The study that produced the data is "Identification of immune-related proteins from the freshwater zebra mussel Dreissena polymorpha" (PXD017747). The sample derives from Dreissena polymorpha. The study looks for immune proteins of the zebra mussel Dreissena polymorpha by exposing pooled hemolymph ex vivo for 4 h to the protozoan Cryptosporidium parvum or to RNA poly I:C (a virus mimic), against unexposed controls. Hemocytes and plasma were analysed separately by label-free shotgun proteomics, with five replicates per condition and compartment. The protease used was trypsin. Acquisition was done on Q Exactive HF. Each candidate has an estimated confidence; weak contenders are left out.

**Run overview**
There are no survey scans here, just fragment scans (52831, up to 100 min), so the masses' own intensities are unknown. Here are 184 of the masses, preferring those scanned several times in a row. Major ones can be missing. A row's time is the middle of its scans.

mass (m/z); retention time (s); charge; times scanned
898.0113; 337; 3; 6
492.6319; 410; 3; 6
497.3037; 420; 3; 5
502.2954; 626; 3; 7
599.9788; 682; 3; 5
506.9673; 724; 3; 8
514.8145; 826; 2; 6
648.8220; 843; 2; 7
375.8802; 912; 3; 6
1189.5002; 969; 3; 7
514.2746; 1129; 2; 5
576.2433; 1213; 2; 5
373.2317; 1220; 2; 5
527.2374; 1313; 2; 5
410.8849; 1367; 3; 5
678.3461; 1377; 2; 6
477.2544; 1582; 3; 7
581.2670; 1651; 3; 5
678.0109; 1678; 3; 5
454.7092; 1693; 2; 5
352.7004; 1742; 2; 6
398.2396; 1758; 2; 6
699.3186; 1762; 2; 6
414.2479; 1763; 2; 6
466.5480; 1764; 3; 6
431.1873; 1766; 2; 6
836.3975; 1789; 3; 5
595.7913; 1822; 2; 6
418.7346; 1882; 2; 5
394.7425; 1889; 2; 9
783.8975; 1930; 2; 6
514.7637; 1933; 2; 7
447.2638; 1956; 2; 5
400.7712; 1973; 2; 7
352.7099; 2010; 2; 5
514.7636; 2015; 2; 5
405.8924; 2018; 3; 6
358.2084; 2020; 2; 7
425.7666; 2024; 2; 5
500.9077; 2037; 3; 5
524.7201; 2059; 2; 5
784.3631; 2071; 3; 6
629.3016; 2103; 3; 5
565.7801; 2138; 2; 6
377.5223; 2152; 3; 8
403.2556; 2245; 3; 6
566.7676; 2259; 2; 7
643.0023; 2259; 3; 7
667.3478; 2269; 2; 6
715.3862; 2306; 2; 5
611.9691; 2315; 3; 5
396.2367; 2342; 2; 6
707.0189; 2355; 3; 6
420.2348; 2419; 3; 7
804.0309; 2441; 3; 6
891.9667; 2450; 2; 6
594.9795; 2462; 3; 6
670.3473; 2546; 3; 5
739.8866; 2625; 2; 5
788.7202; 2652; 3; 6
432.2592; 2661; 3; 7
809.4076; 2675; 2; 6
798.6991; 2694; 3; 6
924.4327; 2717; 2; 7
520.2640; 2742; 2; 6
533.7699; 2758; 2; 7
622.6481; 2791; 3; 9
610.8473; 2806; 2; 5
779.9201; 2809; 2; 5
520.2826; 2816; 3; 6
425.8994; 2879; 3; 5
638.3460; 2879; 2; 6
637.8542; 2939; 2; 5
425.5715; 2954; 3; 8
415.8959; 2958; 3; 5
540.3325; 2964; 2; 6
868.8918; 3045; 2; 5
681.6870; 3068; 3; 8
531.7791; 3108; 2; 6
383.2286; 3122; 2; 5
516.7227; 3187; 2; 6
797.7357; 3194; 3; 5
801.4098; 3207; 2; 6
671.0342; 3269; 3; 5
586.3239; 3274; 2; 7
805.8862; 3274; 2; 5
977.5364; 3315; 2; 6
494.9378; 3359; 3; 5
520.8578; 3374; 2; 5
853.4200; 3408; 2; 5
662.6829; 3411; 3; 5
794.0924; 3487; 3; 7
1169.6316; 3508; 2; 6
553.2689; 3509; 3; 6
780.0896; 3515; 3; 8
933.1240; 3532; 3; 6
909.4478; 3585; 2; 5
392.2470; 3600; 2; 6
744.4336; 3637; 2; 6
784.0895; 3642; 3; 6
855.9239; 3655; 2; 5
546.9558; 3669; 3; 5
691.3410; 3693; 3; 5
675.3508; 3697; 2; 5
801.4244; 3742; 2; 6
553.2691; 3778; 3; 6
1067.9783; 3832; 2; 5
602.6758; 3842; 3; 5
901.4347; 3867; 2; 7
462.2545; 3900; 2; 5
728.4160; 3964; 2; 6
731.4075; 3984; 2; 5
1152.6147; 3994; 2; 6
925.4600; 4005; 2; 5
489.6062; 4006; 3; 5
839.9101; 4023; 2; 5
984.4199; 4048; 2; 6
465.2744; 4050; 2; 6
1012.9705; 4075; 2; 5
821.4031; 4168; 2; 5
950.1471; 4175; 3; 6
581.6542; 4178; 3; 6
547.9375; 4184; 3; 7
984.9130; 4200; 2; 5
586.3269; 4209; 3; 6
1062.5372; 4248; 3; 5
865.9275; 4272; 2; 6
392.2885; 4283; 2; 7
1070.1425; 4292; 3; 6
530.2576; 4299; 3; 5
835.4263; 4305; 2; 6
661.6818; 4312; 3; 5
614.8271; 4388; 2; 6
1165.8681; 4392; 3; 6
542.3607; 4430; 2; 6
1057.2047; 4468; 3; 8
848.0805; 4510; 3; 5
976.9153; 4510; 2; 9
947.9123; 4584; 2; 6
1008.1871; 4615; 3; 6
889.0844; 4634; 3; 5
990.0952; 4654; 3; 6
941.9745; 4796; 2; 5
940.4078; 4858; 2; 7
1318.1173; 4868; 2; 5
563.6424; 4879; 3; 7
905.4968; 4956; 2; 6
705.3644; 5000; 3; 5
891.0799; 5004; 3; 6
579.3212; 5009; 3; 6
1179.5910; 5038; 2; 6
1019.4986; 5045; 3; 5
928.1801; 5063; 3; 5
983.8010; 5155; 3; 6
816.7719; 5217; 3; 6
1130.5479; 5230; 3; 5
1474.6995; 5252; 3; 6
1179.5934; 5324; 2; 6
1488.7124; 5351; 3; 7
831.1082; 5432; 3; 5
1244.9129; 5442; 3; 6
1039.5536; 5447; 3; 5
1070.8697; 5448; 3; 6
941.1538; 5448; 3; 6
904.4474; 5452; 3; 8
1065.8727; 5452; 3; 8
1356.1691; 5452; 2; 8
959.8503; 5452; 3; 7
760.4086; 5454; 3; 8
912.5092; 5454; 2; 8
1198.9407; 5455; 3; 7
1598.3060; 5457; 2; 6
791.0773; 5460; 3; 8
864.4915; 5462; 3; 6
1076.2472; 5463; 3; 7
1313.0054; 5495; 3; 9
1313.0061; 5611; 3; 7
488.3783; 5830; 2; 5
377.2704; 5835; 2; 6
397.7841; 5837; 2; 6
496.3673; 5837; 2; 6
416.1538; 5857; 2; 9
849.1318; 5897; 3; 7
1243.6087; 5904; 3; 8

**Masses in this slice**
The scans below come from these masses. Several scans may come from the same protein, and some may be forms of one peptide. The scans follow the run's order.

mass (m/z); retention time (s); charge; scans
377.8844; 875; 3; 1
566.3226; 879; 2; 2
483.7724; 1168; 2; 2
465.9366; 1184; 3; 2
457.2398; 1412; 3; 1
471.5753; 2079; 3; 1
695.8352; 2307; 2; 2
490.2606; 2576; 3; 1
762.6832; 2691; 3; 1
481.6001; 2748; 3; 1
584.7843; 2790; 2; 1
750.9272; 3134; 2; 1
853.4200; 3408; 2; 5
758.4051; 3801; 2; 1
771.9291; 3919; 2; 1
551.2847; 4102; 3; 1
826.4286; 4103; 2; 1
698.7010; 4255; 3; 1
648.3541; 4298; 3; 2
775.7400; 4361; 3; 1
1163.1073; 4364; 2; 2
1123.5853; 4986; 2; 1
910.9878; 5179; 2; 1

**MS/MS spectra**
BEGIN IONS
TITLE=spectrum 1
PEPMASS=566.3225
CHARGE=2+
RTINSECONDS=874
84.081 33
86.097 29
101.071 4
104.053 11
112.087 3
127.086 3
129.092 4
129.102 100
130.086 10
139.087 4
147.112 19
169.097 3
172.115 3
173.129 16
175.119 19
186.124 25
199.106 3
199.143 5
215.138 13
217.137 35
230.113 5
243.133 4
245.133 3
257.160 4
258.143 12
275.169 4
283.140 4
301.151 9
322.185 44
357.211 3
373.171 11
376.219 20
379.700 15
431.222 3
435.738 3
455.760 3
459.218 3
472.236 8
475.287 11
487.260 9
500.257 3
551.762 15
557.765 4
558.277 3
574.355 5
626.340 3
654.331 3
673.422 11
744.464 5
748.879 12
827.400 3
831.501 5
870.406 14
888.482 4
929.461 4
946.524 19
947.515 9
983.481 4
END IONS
Annotated peaks:
84.081	imm(K-NH3)
101.071	imm(Q)
129.102	y1-H2O
130.086	y1-NH3
147.112	y1
169.097	b2-NH3
186.124	b2
230.113	b5++
257.160	y2-H2O
258.143	y2-NH3
275.169	y2
283.140	b3-H2O
301.151	b3
357.211	internal-SAVV
373.171	internal-DSAV
376.219	y3
431.222	a5
459.218	b5
475.287	y4
574.355	y5
673.422	y6
744.464	y7
831.501	y8
946.524	y9
Sequences that fit:
1) GKDSAVVVTQK (very high)
From: Proteasome subunit alpha type (DPMN_093928, A0A9D4R1C7)

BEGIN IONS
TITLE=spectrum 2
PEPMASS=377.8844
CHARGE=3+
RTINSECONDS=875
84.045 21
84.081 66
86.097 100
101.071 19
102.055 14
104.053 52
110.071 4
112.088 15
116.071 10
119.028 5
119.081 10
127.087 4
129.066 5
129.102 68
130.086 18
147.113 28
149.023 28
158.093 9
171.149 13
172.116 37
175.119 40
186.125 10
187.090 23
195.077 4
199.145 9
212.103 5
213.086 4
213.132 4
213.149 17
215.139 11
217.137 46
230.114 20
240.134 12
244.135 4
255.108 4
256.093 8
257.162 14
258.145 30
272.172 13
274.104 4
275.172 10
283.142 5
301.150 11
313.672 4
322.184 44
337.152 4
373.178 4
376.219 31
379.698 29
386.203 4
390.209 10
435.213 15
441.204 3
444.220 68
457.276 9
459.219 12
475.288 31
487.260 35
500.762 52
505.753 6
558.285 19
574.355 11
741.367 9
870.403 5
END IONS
Same neutral mass as scan 1, in a different charge state and at about the same time. Recurring here: scan 1's b3, b5, b5++, y1, y2, y3, y4 and y5.
Annotated peaks:
84.045	imm(Q-NH3)
84.081	imm(K-NH3)
101.071	imm(Q)
129.102	y1-H2O
130.086	y1-NH3
147.113	y1
186.125	b2
230.114	b5++
256.093	internal-DSA-H2O
257.162	y2-H2O
258.145	y2-NH3
274.104	internal-DSA
275.172	y2
283.142	b3-H2O
301.150	b3
376.219	y3
441.204	b5-H2O
457.276	y4-H2O
459.219	b5
475.288	y4
558.285	b6
574.355	y5
Sequences that fit:
1) GKDSAVVVTQK (very high)
From: Proteasome subunit alpha type (DPMN_093928, A0A9D4R1C7)

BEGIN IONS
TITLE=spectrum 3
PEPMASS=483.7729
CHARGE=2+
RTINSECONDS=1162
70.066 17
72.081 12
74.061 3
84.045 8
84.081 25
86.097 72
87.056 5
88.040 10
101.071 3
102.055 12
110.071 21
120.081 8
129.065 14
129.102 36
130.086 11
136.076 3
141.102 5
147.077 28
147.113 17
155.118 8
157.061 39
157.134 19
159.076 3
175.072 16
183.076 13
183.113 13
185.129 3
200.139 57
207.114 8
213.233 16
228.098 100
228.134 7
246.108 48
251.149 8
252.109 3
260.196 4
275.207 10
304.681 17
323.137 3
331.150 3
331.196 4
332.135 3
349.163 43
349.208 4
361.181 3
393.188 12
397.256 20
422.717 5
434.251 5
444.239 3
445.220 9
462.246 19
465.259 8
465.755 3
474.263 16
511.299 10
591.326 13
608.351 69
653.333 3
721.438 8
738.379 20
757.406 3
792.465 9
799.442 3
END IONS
Annotated peaks:
70.066	imm(P)
84.081	imm(K-NH3)
86.097	imm(L/I)
87.056	imm(N)
110.071	imm(H)
129.102	y1-H2O
130.086	y1-NH3
147.077	a2
147.113	y1
157.061	b2-H2O
157.134	internal-AL-CO
159.076	internal-SA
175.072	b2
185.129	internal-AL
228.098	b3-H2O
246.108	b3
251.149	internal-HI
252.109	internal-NH
260.196	y2
304.681	y5++
349.163	internal-PNH
397.256	y3
462.246	internal-LPNH
511.299	y4
591.326	y5-NH3
608.351	y5
721.438	y6
792.465	y7
Sequences that fit:
1) SSALPNHIK (very high)
From: Acetyltransferase component of pyruvate dehydrogenase complex (DPMN_022734, A0A9D4SB08)

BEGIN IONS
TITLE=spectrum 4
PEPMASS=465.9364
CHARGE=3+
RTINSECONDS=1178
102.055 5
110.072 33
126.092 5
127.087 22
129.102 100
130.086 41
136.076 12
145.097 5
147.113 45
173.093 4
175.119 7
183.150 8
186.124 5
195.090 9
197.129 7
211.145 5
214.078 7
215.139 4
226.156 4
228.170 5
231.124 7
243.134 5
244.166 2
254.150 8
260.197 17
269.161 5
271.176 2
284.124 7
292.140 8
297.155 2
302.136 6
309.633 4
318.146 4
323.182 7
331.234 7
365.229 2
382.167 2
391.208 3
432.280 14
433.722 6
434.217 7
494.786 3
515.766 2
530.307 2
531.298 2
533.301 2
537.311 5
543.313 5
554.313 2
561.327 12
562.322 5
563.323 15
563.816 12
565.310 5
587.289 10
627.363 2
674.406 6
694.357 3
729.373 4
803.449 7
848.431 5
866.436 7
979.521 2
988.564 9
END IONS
Annotated peaks: none
Sequences that fit: unassigned

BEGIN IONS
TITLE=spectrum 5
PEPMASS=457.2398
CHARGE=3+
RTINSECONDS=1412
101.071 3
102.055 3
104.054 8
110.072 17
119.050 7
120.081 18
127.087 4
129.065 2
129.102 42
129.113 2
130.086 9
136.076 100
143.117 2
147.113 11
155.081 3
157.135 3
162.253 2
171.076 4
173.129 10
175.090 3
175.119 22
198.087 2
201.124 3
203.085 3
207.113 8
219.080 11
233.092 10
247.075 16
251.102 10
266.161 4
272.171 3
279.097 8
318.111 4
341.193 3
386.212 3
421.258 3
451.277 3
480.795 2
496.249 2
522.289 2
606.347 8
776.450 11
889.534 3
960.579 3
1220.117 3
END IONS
Annotated peaks:
104.054	imm(M)
110.072	imm(H)
129.102	y1-H2O
130.086	y1-NH3
136.076	imm(Y)
147.113	y1
175.090	internal-MA-CO
203.085	internal-MA
219.080	internal-DM-CO
247.075	internal-DM
251.102	a2
266.161	y2-H2O
279.097	b2
318.111	internal-DMA
341.193	y3
421.258	internal-IGLH
451.277	y4-H2O
480.795	y9++
606.347	y5
776.450	y7
889.534	y8
960.579	y9
Sequences that fit:
1) YDMAIGLHKGHK (very high)
From: Large ribosomal subunit protein eL36 (DPMN_048300, A0A9D4DAZ4)

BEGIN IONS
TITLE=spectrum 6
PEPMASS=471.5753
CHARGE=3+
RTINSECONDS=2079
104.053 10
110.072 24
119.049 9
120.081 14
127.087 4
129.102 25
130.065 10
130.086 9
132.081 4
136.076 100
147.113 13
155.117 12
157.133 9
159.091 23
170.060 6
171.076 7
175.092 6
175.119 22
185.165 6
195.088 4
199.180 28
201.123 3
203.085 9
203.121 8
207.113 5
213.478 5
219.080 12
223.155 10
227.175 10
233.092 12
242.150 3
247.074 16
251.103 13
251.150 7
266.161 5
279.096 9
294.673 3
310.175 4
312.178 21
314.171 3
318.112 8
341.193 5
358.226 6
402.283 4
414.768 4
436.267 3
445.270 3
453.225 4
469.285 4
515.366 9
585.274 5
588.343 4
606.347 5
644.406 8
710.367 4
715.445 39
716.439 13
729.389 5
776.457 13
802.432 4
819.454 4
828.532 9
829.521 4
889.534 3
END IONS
Annotated peaks: none
Sequences that fit: not identified

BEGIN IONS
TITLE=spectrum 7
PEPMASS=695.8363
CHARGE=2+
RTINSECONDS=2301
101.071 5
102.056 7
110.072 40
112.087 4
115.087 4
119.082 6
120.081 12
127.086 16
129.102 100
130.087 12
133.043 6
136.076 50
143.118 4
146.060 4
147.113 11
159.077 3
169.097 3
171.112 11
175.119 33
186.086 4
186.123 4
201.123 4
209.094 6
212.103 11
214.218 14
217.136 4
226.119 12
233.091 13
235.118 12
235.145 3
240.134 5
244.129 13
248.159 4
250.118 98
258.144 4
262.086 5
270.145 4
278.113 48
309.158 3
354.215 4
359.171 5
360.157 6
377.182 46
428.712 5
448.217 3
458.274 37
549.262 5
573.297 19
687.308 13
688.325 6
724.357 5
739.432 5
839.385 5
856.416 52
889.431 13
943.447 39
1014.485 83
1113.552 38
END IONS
Annotated peaks:
112.087	imm(R-NH3)
136.076	imm(Y)
143.118	internal-VA-CO
159.077	internal-AS
169.097	internal-PA
171.112	internal-VA
175.119	y1
240.134	internal-VAS-H2O
250.118	a2
258.144	internal-VAS
278.113	b2
354.215	y3-NH3
359.171	b3-H2O
360.157	b3-NH3
377.182	b3
428.712	y8++
448.217	b4
458.274	y4
573.297	y5
688.325	y6
839.385	y8-NH3
856.416	y8
943.447	y9
1014.485	y10
1113.552	y11
Sequences that fit:
1) NYVASPADDSPVR (very high)
From: Acetyltransferase component of pyruvate dehydrogenase complex (DPMN_022734, A0A9D4SB08)

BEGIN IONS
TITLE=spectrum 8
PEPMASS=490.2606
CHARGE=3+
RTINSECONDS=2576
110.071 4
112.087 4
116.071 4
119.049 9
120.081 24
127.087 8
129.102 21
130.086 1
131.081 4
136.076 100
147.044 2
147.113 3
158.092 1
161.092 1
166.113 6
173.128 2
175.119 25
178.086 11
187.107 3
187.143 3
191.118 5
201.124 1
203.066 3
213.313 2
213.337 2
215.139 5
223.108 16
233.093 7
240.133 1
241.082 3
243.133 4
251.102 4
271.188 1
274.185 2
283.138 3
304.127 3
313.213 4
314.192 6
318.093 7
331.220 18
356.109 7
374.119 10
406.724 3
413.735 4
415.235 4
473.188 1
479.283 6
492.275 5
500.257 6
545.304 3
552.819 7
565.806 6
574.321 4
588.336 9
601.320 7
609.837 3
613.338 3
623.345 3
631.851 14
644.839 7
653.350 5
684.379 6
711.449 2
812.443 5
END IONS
Annotated peaks:
112.087	imm(R-NH3)
120.081	imm(F)
136.076	imm(Y)
158.092	y1-NH3
166.113	y2++
175.119	y1
223.108	a2
233.093	b2-H2O
251.102	b2
304.127	b3-H2O
314.192	y2-NH3
331.220	y2
406.724	y7-NH3++
415.235	y7++
492.275	y8-NH3++
500.257	y4-NH3
565.806	y9-NH3++
574.321	y9++
601.320	y10-NH3++
609.837	y10++
613.338	y5-NH3
644.839	y11-NH3++
653.350	y11++
684.379	y6-NH3
812.443	y7-NH3
Sequences that fit:
1) YSAFK[+43.0058]QAIADRR (moderate)
From: Spectrin alpha chain (DPMN_193545, A0A9D4BBQ2), if the peptide is right

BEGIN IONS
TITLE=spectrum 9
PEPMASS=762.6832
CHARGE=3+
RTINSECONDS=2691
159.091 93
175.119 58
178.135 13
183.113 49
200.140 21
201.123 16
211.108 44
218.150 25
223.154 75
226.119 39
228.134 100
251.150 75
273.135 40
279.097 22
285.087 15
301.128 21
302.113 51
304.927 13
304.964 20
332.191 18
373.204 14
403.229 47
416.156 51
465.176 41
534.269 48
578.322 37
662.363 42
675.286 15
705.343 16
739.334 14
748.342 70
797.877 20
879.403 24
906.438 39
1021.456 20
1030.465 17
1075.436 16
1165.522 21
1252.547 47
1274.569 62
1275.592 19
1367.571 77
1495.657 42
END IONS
Annotated peaks: none
Sequences that fit: unidentified

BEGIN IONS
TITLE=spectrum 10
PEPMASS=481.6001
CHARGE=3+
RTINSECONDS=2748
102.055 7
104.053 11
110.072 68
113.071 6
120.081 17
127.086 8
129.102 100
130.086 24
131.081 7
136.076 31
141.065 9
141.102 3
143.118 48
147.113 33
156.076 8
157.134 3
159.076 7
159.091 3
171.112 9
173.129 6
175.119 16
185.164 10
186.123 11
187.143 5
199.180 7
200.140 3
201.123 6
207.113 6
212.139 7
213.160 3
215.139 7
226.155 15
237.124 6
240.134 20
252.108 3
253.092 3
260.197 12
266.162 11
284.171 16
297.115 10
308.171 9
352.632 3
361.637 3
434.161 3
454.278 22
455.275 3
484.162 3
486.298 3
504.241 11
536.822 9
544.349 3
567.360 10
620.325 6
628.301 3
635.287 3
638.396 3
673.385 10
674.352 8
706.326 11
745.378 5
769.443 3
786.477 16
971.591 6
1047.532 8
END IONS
Annotated peaks:
104.053	imm(M)
110.072	imm(H)
129.102	y1-H2O
130.086	y1-NH3
136.076	imm(Y)
143.118	a2
147.113	y1
171.112	b2
266.162	y2-H2O
284.171	y2
308.171	internal-GLH
454.278	y4
504.241	internal-PKYD
567.360	y5
635.287	internal-PKYDM
638.396	y6
674.352	b6
706.326	internal-PKYDMA
769.443	y7
1047.532	y9
Sequences that fit:
1) GLPKYDMAIGLHK (very high)
From: Large ribosomal subunit protein eL36 (DPMN_048300, A0A9D4DAZ4)

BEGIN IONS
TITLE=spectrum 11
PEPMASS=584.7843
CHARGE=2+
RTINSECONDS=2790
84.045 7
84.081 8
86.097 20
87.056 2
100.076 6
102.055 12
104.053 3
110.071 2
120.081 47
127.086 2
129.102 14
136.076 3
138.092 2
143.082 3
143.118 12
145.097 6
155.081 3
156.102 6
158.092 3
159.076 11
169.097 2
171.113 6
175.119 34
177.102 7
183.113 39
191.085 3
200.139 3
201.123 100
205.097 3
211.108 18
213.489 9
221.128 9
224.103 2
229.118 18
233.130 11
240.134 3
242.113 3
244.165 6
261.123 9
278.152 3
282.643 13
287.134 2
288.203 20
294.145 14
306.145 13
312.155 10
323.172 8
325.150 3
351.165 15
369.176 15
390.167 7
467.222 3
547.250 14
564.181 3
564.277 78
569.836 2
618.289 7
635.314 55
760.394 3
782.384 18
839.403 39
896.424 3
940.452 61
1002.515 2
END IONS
Annotated peaks:
84.045	imm(E-H2O)
102.055	a1
120.081	imm(F)
136.076	imm(Y)
158.092	y1-NH3
159.076	internal-TG
169.097	internal-AP
175.119	y1
177.102	internal-GF-CO
201.123	a2
205.097	internal-GF
211.108	b2-H2O
229.118	b2
233.130	internal-PY-CO
261.123	internal-PY
287.134	y2-NH3
306.145	internal-TGF
312.155	b3-H2O
369.176	b4-H2O
390.167	internal-PYE
467.222	y3
547.250	y4-NH3
564.277	y4
618.289	y5-NH3
635.314	y5
782.384	y6
839.403	y7
940.452	y8
Sequences that fit:
1) EVTGFAPYER (very high)
From: Large ribosomal subunit protein eL36 (DPMN_048300, A0A9D4DAZ4)

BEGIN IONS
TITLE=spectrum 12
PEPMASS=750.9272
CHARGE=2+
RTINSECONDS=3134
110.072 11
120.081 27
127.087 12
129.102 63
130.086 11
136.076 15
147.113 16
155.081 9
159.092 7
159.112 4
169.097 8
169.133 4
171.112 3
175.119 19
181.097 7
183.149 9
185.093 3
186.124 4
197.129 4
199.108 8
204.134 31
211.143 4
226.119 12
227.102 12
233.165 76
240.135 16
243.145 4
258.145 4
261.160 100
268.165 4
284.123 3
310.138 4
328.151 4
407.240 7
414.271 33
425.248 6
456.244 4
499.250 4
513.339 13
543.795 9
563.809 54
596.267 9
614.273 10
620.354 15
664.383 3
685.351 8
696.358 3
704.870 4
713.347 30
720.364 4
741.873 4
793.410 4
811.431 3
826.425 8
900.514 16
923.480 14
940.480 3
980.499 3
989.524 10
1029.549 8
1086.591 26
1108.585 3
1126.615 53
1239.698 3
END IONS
Annotated peaks:
120.081	imm(F)
129.102	y1-H2O
130.086	y1-NH3
147.113	y1
169.133	internal-VP-CO
171.112	internal-IG
183.149	internal-LP-CO
186.124	y2-H2O
197.129	internal-VP
199.108	internal-PE-CO
204.134	y2
211.143	internal-LP
227.102	internal-PE
233.165	a2
261.160	b2
268.165	internal-PIG
284.123	internal-PEG
414.271	y4
499.250	internal-PEGSK
513.339	y5
543.795	b10++
563.809	y11++
620.354	y12++
900.514	y9
1029.549	y10
1086.591	b10
1126.615	y11
1239.698	y12
Sequences that fit:
1) IFLPEGSKDVPIGK at M+1 (very high)
From: Acetyltransferase component of pyruvate dehydrogenase complex (DPMN_022734, A0A9D4SB08)

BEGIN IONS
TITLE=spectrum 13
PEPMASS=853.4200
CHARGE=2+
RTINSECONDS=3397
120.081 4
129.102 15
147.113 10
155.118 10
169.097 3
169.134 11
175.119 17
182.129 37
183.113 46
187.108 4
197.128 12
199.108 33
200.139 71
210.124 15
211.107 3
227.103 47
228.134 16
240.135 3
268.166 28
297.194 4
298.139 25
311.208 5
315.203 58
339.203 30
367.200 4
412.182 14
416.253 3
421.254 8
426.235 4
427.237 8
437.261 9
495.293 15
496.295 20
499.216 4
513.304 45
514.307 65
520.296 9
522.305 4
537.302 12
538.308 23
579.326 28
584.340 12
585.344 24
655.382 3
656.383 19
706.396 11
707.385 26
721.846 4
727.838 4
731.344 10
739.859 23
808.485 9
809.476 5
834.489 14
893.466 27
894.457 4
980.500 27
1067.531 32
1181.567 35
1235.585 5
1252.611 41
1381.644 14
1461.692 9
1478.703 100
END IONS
Annotated peaks:
120.081	imm(F)
169.134	internal-VP-CO
175.119	y1
197.128	internal-VP
199.108	internal-PE-CO
200.139	a2
210.124	b2-H2O
211.107	b2-NH3
227.103	internal-PE
228.134	b2
297.194	a3
298.139	internal-PEA
412.182	internal-PEAN
421.254	y3
499.216	internal-PEANS
522.305	y4
579.326	y5
707.385	y6
731.344	y13-NH3++
739.859	y13++
893.466	y7
980.500	y8
1067.531	y9
1181.567	y10
1235.585	y11-NH3
1252.611	y11
1381.644	y12
1461.692	y13-NH3
1478.703	y13
Sequences that fit:
1) QVPEANSSWQGTFVR (very high)
From: Acetyltransferase component of pyruvate dehydrogenase complex (DPMN_022734, A0A9D4SB08)

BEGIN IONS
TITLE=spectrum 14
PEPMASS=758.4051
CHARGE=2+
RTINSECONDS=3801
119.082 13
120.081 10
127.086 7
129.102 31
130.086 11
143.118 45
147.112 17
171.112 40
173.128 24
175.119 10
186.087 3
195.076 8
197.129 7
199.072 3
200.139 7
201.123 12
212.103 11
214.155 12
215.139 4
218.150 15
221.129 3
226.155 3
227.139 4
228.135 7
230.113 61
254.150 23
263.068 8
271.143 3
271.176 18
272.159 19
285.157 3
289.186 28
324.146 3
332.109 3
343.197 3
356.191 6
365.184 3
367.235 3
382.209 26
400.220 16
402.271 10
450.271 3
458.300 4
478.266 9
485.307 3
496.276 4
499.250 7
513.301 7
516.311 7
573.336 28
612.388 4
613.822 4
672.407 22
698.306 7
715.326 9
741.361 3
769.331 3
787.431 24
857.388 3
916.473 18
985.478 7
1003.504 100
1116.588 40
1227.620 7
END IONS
Annotated peaks:
129.102	y1-H2O
130.086	y1-NH3
143.118	a2
147.112	y1
171.112	b2
197.129	internal-LT-H2O
200.139	y2-H2O
201.123	y2-NH3
212.103	internal-TQ-H2O
215.139	internal-LT
218.150	y2
228.135	internal-NL
230.113	internal-TQ
254.150	b3-H2O
271.176	y3-H2O
272.159	b3
285.157	internal-GNL
289.186	y3
332.109	internal-SED
343.197	internal-LTQ
356.191	internal-GNLA
382.209	b4-H2O
400.220	b4
402.271	y4
485.307	a5
496.276	b5-NH3
513.301	b5
516.311	y5
573.336	y6
613.822	y12-H2O++
672.407	y7
787.431	y8
916.473	y9
1003.504	y10
1116.588	y11
1227.620	b12
Sequences that fit:
1) GLTQISEDVGNLAAK (very high)
From: Acetyltransferase component of pyruvate dehydrogenase complex (DPMN_022734, A0A9D4SB08)

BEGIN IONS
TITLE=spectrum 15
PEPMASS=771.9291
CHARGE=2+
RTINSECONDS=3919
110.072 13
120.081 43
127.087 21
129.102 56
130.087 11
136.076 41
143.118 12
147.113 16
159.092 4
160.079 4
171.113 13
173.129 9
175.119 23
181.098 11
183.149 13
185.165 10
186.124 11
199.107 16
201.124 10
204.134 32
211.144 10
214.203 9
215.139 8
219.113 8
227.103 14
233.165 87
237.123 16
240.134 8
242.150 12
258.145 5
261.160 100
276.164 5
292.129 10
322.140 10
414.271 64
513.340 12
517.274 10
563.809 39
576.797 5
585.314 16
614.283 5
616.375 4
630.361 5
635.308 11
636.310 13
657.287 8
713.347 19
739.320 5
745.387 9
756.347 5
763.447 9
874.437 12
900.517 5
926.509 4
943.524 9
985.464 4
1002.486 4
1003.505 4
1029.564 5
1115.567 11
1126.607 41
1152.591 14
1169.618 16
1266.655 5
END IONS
Annotated peaks:
120.081	imm(F)
129.102	y1-H2O
130.087	y1-NH3
143.118	internal-IG-CO
147.113	y1
171.113	internal-IG
183.149	internal-LP-CO
186.124	y2-H2O
199.107	internal-PE-CO
204.134	y2
211.144	internal-LP
227.103	internal-PE
233.165	a2
261.160	b2
414.271	y4
513.340	y5
576.797	y11-NH3++
585.314	y11++
657.287	internal-PEGSK[+43.0058]D
943.524	y9
1152.591	y11-NH3
1169.618	y11
Sequences that fit:
1) IFLPEGSK[+43.0058]DVPIGK (high)
From: Acetyltransferase component of pyruvate dehydrogenase complex (DPMN_022734, A0A9D4SB08)

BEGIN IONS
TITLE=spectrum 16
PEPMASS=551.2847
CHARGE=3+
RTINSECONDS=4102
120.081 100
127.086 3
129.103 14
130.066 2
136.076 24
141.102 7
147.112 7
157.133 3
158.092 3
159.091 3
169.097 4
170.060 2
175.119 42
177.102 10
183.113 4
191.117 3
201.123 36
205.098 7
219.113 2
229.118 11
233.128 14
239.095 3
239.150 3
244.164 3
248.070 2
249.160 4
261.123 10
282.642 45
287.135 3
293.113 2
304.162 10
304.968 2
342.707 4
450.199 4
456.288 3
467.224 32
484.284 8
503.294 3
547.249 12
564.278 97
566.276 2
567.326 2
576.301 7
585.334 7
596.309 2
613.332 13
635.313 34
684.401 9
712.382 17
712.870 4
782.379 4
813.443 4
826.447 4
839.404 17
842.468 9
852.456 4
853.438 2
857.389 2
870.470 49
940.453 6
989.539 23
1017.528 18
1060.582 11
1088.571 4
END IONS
Against scan 11, the neutral mass is about 483.28 Da heavier. Recurring here: that scan's y1, y3, y4, y5, y6, y7 and y8.
Annotated peaks:
120.081	imm(F)
136.076	imm(Y)
141.102	internal-AP-CO
158.092	y1-NH3
169.097	internal-AP
175.119	y1
177.102	internal-GF-CO
191.117	internal-FA-CO
201.123	a2
205.098	internal-GF
219.113	internal-FA
229.118	b2
233.128	internal-PY-CO
261.123	internal-PY
282.642	y4++
287.135	y2-NH3
293.113	internal-YE
304.162	y2
450.199	y3-NH3
467.224	y3
484.284	b4
547.249	y4-NH3
564.278	y4
585.334	a5
596.309	b5-NH3
613.332	b5
635.313	y5
782.379	y6
813.443	b7
839.404	y7
842.468	a8
852.456	b8-H2O
853.438	b8-NH3
870.470	b8
940.453	y8
989.539	a9
1017.528	b9
1060.582	a10
1088.571	b10
Sequences that fit:
1) DLVREVTGFAPYER (very high)
From: Large ribosomal subunit protein eL36 (DPMN_048300, A0A9D4DAZ4)

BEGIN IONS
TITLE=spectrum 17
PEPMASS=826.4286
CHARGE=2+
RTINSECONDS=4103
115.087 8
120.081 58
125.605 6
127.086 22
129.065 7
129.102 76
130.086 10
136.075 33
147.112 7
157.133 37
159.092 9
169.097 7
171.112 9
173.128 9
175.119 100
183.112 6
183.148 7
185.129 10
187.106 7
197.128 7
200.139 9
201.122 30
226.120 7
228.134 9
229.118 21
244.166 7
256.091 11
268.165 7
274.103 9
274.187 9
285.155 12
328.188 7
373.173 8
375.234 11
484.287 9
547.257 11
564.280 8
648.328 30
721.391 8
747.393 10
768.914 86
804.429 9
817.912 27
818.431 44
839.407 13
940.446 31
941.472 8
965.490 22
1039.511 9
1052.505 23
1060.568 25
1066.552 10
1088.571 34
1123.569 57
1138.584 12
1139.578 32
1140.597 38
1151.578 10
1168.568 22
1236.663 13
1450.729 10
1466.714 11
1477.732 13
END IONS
The same neutral mass as scan 16, in a different charge state and at about the same time. Shared peaks include that scan's b2, b4, b10, y1, y4, y7 and y8.
Annotated peaks:
120.081	imm(F)
136.075	imm(Y)
169.097	internal-AP
175.119	y1
201.122	a2
229.118	b2
328.188	b3
484.287	b4
547.257	y4-NH3
564.280	y4
768.914	y13++
817.912	prec-NH3++
839.407	y7
940.446	y8
1039.511	y9
1088.571	b10
1168.568	y10
1477.732	b13
Sequences that fit:
1) DLVREVTGFAPYER (very high)
From: Large ribosomal subunit protein eL36 (DPMN_048300, A0A9D4DAZ4)

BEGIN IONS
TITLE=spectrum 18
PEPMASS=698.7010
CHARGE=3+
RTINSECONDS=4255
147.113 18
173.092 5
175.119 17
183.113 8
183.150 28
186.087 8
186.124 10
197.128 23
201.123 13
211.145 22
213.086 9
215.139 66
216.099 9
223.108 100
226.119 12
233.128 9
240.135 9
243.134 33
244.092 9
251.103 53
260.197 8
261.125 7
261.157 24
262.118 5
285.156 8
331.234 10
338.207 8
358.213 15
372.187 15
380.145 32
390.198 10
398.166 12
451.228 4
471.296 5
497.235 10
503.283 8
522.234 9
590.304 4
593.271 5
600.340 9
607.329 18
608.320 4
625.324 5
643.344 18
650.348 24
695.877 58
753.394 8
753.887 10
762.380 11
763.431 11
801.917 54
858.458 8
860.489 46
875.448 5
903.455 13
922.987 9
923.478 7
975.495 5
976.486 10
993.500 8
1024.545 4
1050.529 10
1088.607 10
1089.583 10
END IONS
Annotated peaks: none
Sequences that fit: unassigned

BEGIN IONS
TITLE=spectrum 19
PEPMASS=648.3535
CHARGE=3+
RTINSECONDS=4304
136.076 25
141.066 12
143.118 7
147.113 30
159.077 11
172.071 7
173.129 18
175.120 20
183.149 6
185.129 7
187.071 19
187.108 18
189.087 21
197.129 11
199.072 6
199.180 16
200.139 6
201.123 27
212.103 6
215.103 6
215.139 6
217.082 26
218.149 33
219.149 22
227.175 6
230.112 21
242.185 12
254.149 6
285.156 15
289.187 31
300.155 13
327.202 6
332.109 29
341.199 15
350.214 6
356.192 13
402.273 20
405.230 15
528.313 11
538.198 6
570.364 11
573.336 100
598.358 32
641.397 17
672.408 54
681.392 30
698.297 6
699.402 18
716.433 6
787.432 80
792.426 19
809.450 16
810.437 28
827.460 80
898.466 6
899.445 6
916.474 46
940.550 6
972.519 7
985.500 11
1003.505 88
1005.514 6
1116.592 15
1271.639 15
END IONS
Compared with scan 14, this peptide measures about 427.24 Da heavier. The peaks in common include scan 14's y3, y4, y6, y7, y8, y9, y10 and y11. Moved by the same mass: that scan's b2 to 598.358 (b6 here), b3 to 699.402 (b7 here), b4 to 827.460 (b8 here), b5 to 940.550 (b9 here).
Annotated peaks:
147.113	y1
159.077	a2
172.071	internal-GN
185.129	internal-LA
187.071	b2
187.108	internal-DV-CO
189.087	internal-SE-CO
197.129	internal-LT-H2O
199.072	internal-SE-H2O
200.139	y2-H2O
201.123	y2-NH3
212.103	internal-TQ-H2O
215.103	internal-DV
215.139	internal-LT
217.082	internal-SE
218.149	y2
230.112	internal-TQ
242.185	internal-LK
285.156	internal-GNL
289.187	y3
300.155	b3
332.109	internal-SED
341.199	b7-H2O++
356.192	internal-GNLA
402.273	y4
405.230	b8-H2O++
570.364	a6
573.336	y6
598.358	b6
672.408	y7
681.392	b7-H2O
699.402	b7
787.432	y8
809.450	b8-H2O
810.437	b8-NH3
827.460	b8
898.466	y9-H2O
899.445	y9-NH3
916.474	y9
940.550	b9
985.500	y10-H2O
1003.505	y10
1116.592	y11
1271.639	b12
Sequences that fit:
1) ADLKGLTQISEDVGNLAAK (very high)
From: Acetyltransferase component of pyruvate dehydrogenase complex (DPMN_022734, A0A9D4SB08)

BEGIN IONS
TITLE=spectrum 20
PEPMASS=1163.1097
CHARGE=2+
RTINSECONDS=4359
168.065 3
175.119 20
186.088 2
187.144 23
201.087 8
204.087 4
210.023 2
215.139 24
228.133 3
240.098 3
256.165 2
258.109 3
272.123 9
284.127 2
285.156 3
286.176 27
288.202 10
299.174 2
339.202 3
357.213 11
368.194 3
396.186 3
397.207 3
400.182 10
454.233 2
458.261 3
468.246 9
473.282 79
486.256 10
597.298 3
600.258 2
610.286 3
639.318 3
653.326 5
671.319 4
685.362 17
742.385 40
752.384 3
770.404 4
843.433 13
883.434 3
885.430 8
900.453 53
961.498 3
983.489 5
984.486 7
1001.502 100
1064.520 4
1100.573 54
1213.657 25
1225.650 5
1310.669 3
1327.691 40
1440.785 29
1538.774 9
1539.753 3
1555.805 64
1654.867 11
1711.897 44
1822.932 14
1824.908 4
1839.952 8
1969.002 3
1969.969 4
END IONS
Annotated peaks:
175.119	y1
186.088	internal-QG
187.144	a2
201.087	internal-AE
215.139	b2
228.133	internal-LN
240.098	internal-EQ-H2O
256.165	internal-LAA
258.109	internal-EQ
272.123	internal-AAE
285.156	internal-QGV
286.176	b3
288.202	y2
299.174	internal-GQI
339.202	b4-H2O
357.213	b4
400.182	internal-AAEQ
458.261	a5
468.246	b5-H2O
473.282	y4
486.256	b5
653.326	b7-H2O
685.362	y6
742.385	y7
770.404	b8
843.433	y8
883.434	y9-NH3
885.430	b9
900.453	y9
983.489	y10-H2O
1001.502	y10
1100.573	y11
1213.657	y12
1225.650	b12
1310.669	y13-NH3
1327.691	y13
1440.785	y14
1538.774	y15-NH3
1555.805	y15
1654.867	y16
1711.897	y17
1822.932	y18-NH3
1839.952	y18
1969.002	y19
Sequences that fit:
1) TLAAEQGVDLNLVTGTGPDGQIR (very high)
From: Acetyltransferase component of pyruvate dehydrogenase complex (DPMN_022734, A0A9D4SB08)

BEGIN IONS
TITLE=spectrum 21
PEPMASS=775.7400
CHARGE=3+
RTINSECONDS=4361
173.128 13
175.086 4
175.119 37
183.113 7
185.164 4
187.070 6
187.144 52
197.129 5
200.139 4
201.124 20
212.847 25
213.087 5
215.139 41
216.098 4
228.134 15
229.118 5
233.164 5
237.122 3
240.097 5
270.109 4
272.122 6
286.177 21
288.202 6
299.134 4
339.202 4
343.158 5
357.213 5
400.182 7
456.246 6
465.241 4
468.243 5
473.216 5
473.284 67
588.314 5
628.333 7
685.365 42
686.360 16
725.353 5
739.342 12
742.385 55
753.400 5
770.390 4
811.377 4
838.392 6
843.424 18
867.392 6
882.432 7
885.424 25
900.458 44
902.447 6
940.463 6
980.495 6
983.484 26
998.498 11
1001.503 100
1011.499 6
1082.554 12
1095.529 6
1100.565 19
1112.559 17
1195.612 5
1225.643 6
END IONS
Same neutral mass as scan 20, in a different charge state and at about the same time. Shared peaks include that scan's y2, y4, y6, y7, y8, y9, y10 and y11.
Annotated peaks:
173.128	internal-VT-CO
175.119	y1
183.113	internal-VT-H2O
187.144	a2
197.129	b2-H2O
200.139	internal-LN-CO
201.124	internal-VT
213.087	internal-PD
215.139	b2
216.098	internal-GTG
228.134	internal-LN
229.118	internal-DL
270.109	internal-GPD
272.122	internal-AAE
286.177	b3
288.202	y2
339.202	b4-H2O
357.213	b4
400.182	internal-AAEQ
456.246	internal-DLNL
468.243	b5-H2O
473.284	y4
588.314	y5
685.365	y6
725.353	y7-NH3
742.385	y7
843.424	y8
882.432	y9-H2O
885.424	b9
900.458	y9
980.495	b10-H2O
983.484	y10-H2O
1001.503	y10
1082.554	y11-H2O
1095.529	b11-NH3
1100.565	y11
1112.559	b11
1225.643	b12
Sequences that fit:
1) TLAAEQGVDLNLVTGTGPDGQIR (very high)
From: Acetyltransferase component of pyruvate dehydrogenase complex (DPMN_022734, A0A9D4SB08)

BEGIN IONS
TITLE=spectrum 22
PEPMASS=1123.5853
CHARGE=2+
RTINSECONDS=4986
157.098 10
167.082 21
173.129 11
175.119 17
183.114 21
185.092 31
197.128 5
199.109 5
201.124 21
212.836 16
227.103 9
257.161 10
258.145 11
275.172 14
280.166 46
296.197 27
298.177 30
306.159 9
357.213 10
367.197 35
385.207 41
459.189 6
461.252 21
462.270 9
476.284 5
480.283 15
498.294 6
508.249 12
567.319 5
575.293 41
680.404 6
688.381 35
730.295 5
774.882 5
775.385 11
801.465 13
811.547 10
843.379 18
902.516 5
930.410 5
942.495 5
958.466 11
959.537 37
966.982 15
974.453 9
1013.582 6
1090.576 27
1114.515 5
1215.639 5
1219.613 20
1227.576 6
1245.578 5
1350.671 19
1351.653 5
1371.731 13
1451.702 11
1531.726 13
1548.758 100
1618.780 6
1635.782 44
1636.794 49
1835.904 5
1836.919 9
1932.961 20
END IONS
Annotated peaks:
157.098	internal-PS-CO
167.082	internal-PS-H2O
173.129	a2
183.114	b2-H2O
185.092	internal-PS
199.109	internal-PT
201.124	b2
257.161	y2-H2O
258.145	y2-NH3
275.172	y2
280.166	internal-LPS-H2O
296.197	b3-H2O
298.177	internal-LPS
385.207	internal-PSLS
459.189	internal-PTME
461.252	y3
480.283	b5-H2O
498.294	b5
575.293	y4
680.404	b7-H2O
688.381	y5
774.882	y13++
801.465	y6
902.516	y7
942.495	y8-NH3
958.466	y17-NH3++
959.537	y8
966.982	y17++
1090.576	y9
1219.613	y10
1350.671	y11
1451.702	y12
1531.726	y13-NH3
1548.758	y13
1618.780	y14-NH3
1635.782	y14
1636.794	y14 isotope
1835.904	y16
1836.919	y16 isotope
1932.961	y17
Sequences that fit:
1) VTLPSLSPTMEMGTIINWQK (very high)
From: Acetyltransferase component of pyruvate dehydrogenase complex (DPMN_022734, A0A9D4SB08)

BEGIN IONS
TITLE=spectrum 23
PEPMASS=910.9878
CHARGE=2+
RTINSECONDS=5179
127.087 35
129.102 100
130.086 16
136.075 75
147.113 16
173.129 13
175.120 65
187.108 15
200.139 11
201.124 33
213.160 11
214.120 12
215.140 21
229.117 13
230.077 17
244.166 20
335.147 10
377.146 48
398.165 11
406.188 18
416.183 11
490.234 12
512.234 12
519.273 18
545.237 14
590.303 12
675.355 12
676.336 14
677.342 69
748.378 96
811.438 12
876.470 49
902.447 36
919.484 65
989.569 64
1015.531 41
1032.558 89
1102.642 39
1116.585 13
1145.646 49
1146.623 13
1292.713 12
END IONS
Annotated peaks:
173.129	a2
175.120	y1
187.108	internal-SV
201.124	b2
214.120	internal-VN
230.077	internal-ND
335.147	y2
377.146	internal-NDF
406.188	y3
490.234	internal-NDFI
512.234	b5-NH3
519.273	y4
590.303	y5
676.336	b6
677.342	y6
748.378	y7
902.447	y8-NH3
919.484	y8
1015.531	y9-NH3
1032.558	y9
1145.646	y10
1292.713	y11
Sequences that fit:
1) LSVNDFIIK[+43.0058]ASALAC[+57.0215]R (high)
From: Acetyltransferase component of pyruvate dehydrogenase complex (DPMN_022734, A0A9D4SB08)

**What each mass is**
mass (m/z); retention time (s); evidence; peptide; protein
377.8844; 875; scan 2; GKDSAVVVTQK; Proteasome subunit alpha type (A0A9D4R1C7)
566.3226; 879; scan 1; GKDSAVVVTQK; Proteasome subunit alpha type (A0A9D4R1C7)
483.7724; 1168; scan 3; SSALPNHIK; Acetyltransferase component of pyruvate dehydrogenase complex (A0A9D4SB08)
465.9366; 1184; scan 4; unlabelled; -
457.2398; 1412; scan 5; YDMAIGLHKGHK; Large ribosomal subunit protein eL36 (A0A9D4DAZ4)
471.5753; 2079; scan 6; unlabelled; -
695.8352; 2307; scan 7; NYVASPADDSPVR; Acetyltransferase component of pyruvate dehydrogenase complex (A0A9D4SB08)
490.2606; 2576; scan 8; YSAFK[+43.0058]QAIADRR (uncertain); Spectrin alpha chain (A0A9D4BBQ2), if the peptide is right
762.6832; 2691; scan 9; unlabelled; -
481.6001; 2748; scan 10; GLPKYDMAIGLHK; Large ribosomal subunit protein eL36 (A0A9D4DAZ4)
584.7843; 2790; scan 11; EVTGFAPYER; Large ribosomal subunit protein eL36 (A0A9D4DAZ4)
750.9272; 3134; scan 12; IFLPEGSKDVPIGK at M+1; Acetyltransferase component of pyruvate dehydrogenase complex (A0A9D4SB08)
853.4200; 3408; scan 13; QVPEANSSWQGTFVR; Acetyltransferase component of pyruvate dehydrogenase complex (A0A9D4SB08)
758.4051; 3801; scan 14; GLTQISEDVGNLAAK; Acetyltransferase component of pyruvate dehydrogenase complex (A0A9D4SB08)
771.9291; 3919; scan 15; IFLPEGSK[+43.0058]DVPIGK; Acetyltransferase component of pyruvate dehydrogenase complex (A0A9D4SB08)
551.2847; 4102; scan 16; DLVREVTGFAPYER; Large ribosomal subunit protein eL36 (A0A9D4DAZ4)
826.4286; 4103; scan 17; DLVREVTGFAPYER; Large ribosomal subunit protein eL36 (A0A9D4DAZ4)
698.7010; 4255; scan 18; unlabelled; -
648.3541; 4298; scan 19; ADLKGLTQISEDVGNLAAK; Acetyltransferase component of pyruvate dehydrogenase complex (A0A9D4SB08)
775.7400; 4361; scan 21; TLAAEQGVDLNLVTGTGPDGQIR; Acetyltransferase component of pyruvate dehydrogenase complex (A0A9D4SB08)
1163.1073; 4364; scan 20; TLAAEQGVDLNLVTGTGPDGQIR; Acetyltransferase component of pyruvate dehydrogenase complex (A0A9D4SB08)
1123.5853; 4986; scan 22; VTLPSLSPTMEMGTIINWQK; Acetyltransferase component of pyruvate dehydrogenase complex (A0A9D4SB08)
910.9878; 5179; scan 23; LSVNDFIIK[+43.0058]ASALAC[+57.0215]R; Acetyltransferase component of pyruvate dehydrogenase complex (A0A9D4SB08)

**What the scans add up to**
- Scans 3, 7, 12, 13, 14, 15, 19, 20, 21, 22 and 23: 9 peptides of Acetyltransferase component of pyruvate dehydrogenase complex (DPMN_022734, A0A9D4SB08). These scans cover residues 64-92, 127-140, 157-169, 229-251, 340-370 and 395-413 of its 548 residues.
- Scans 5, 10, 11, 16 and 17: 4 peptides of Large ribosomal subunit protein eL36 (DPMN_048300, A0A9D4DAZ4). These scans cover residues 2-17 and 45-58 of its 108 residues.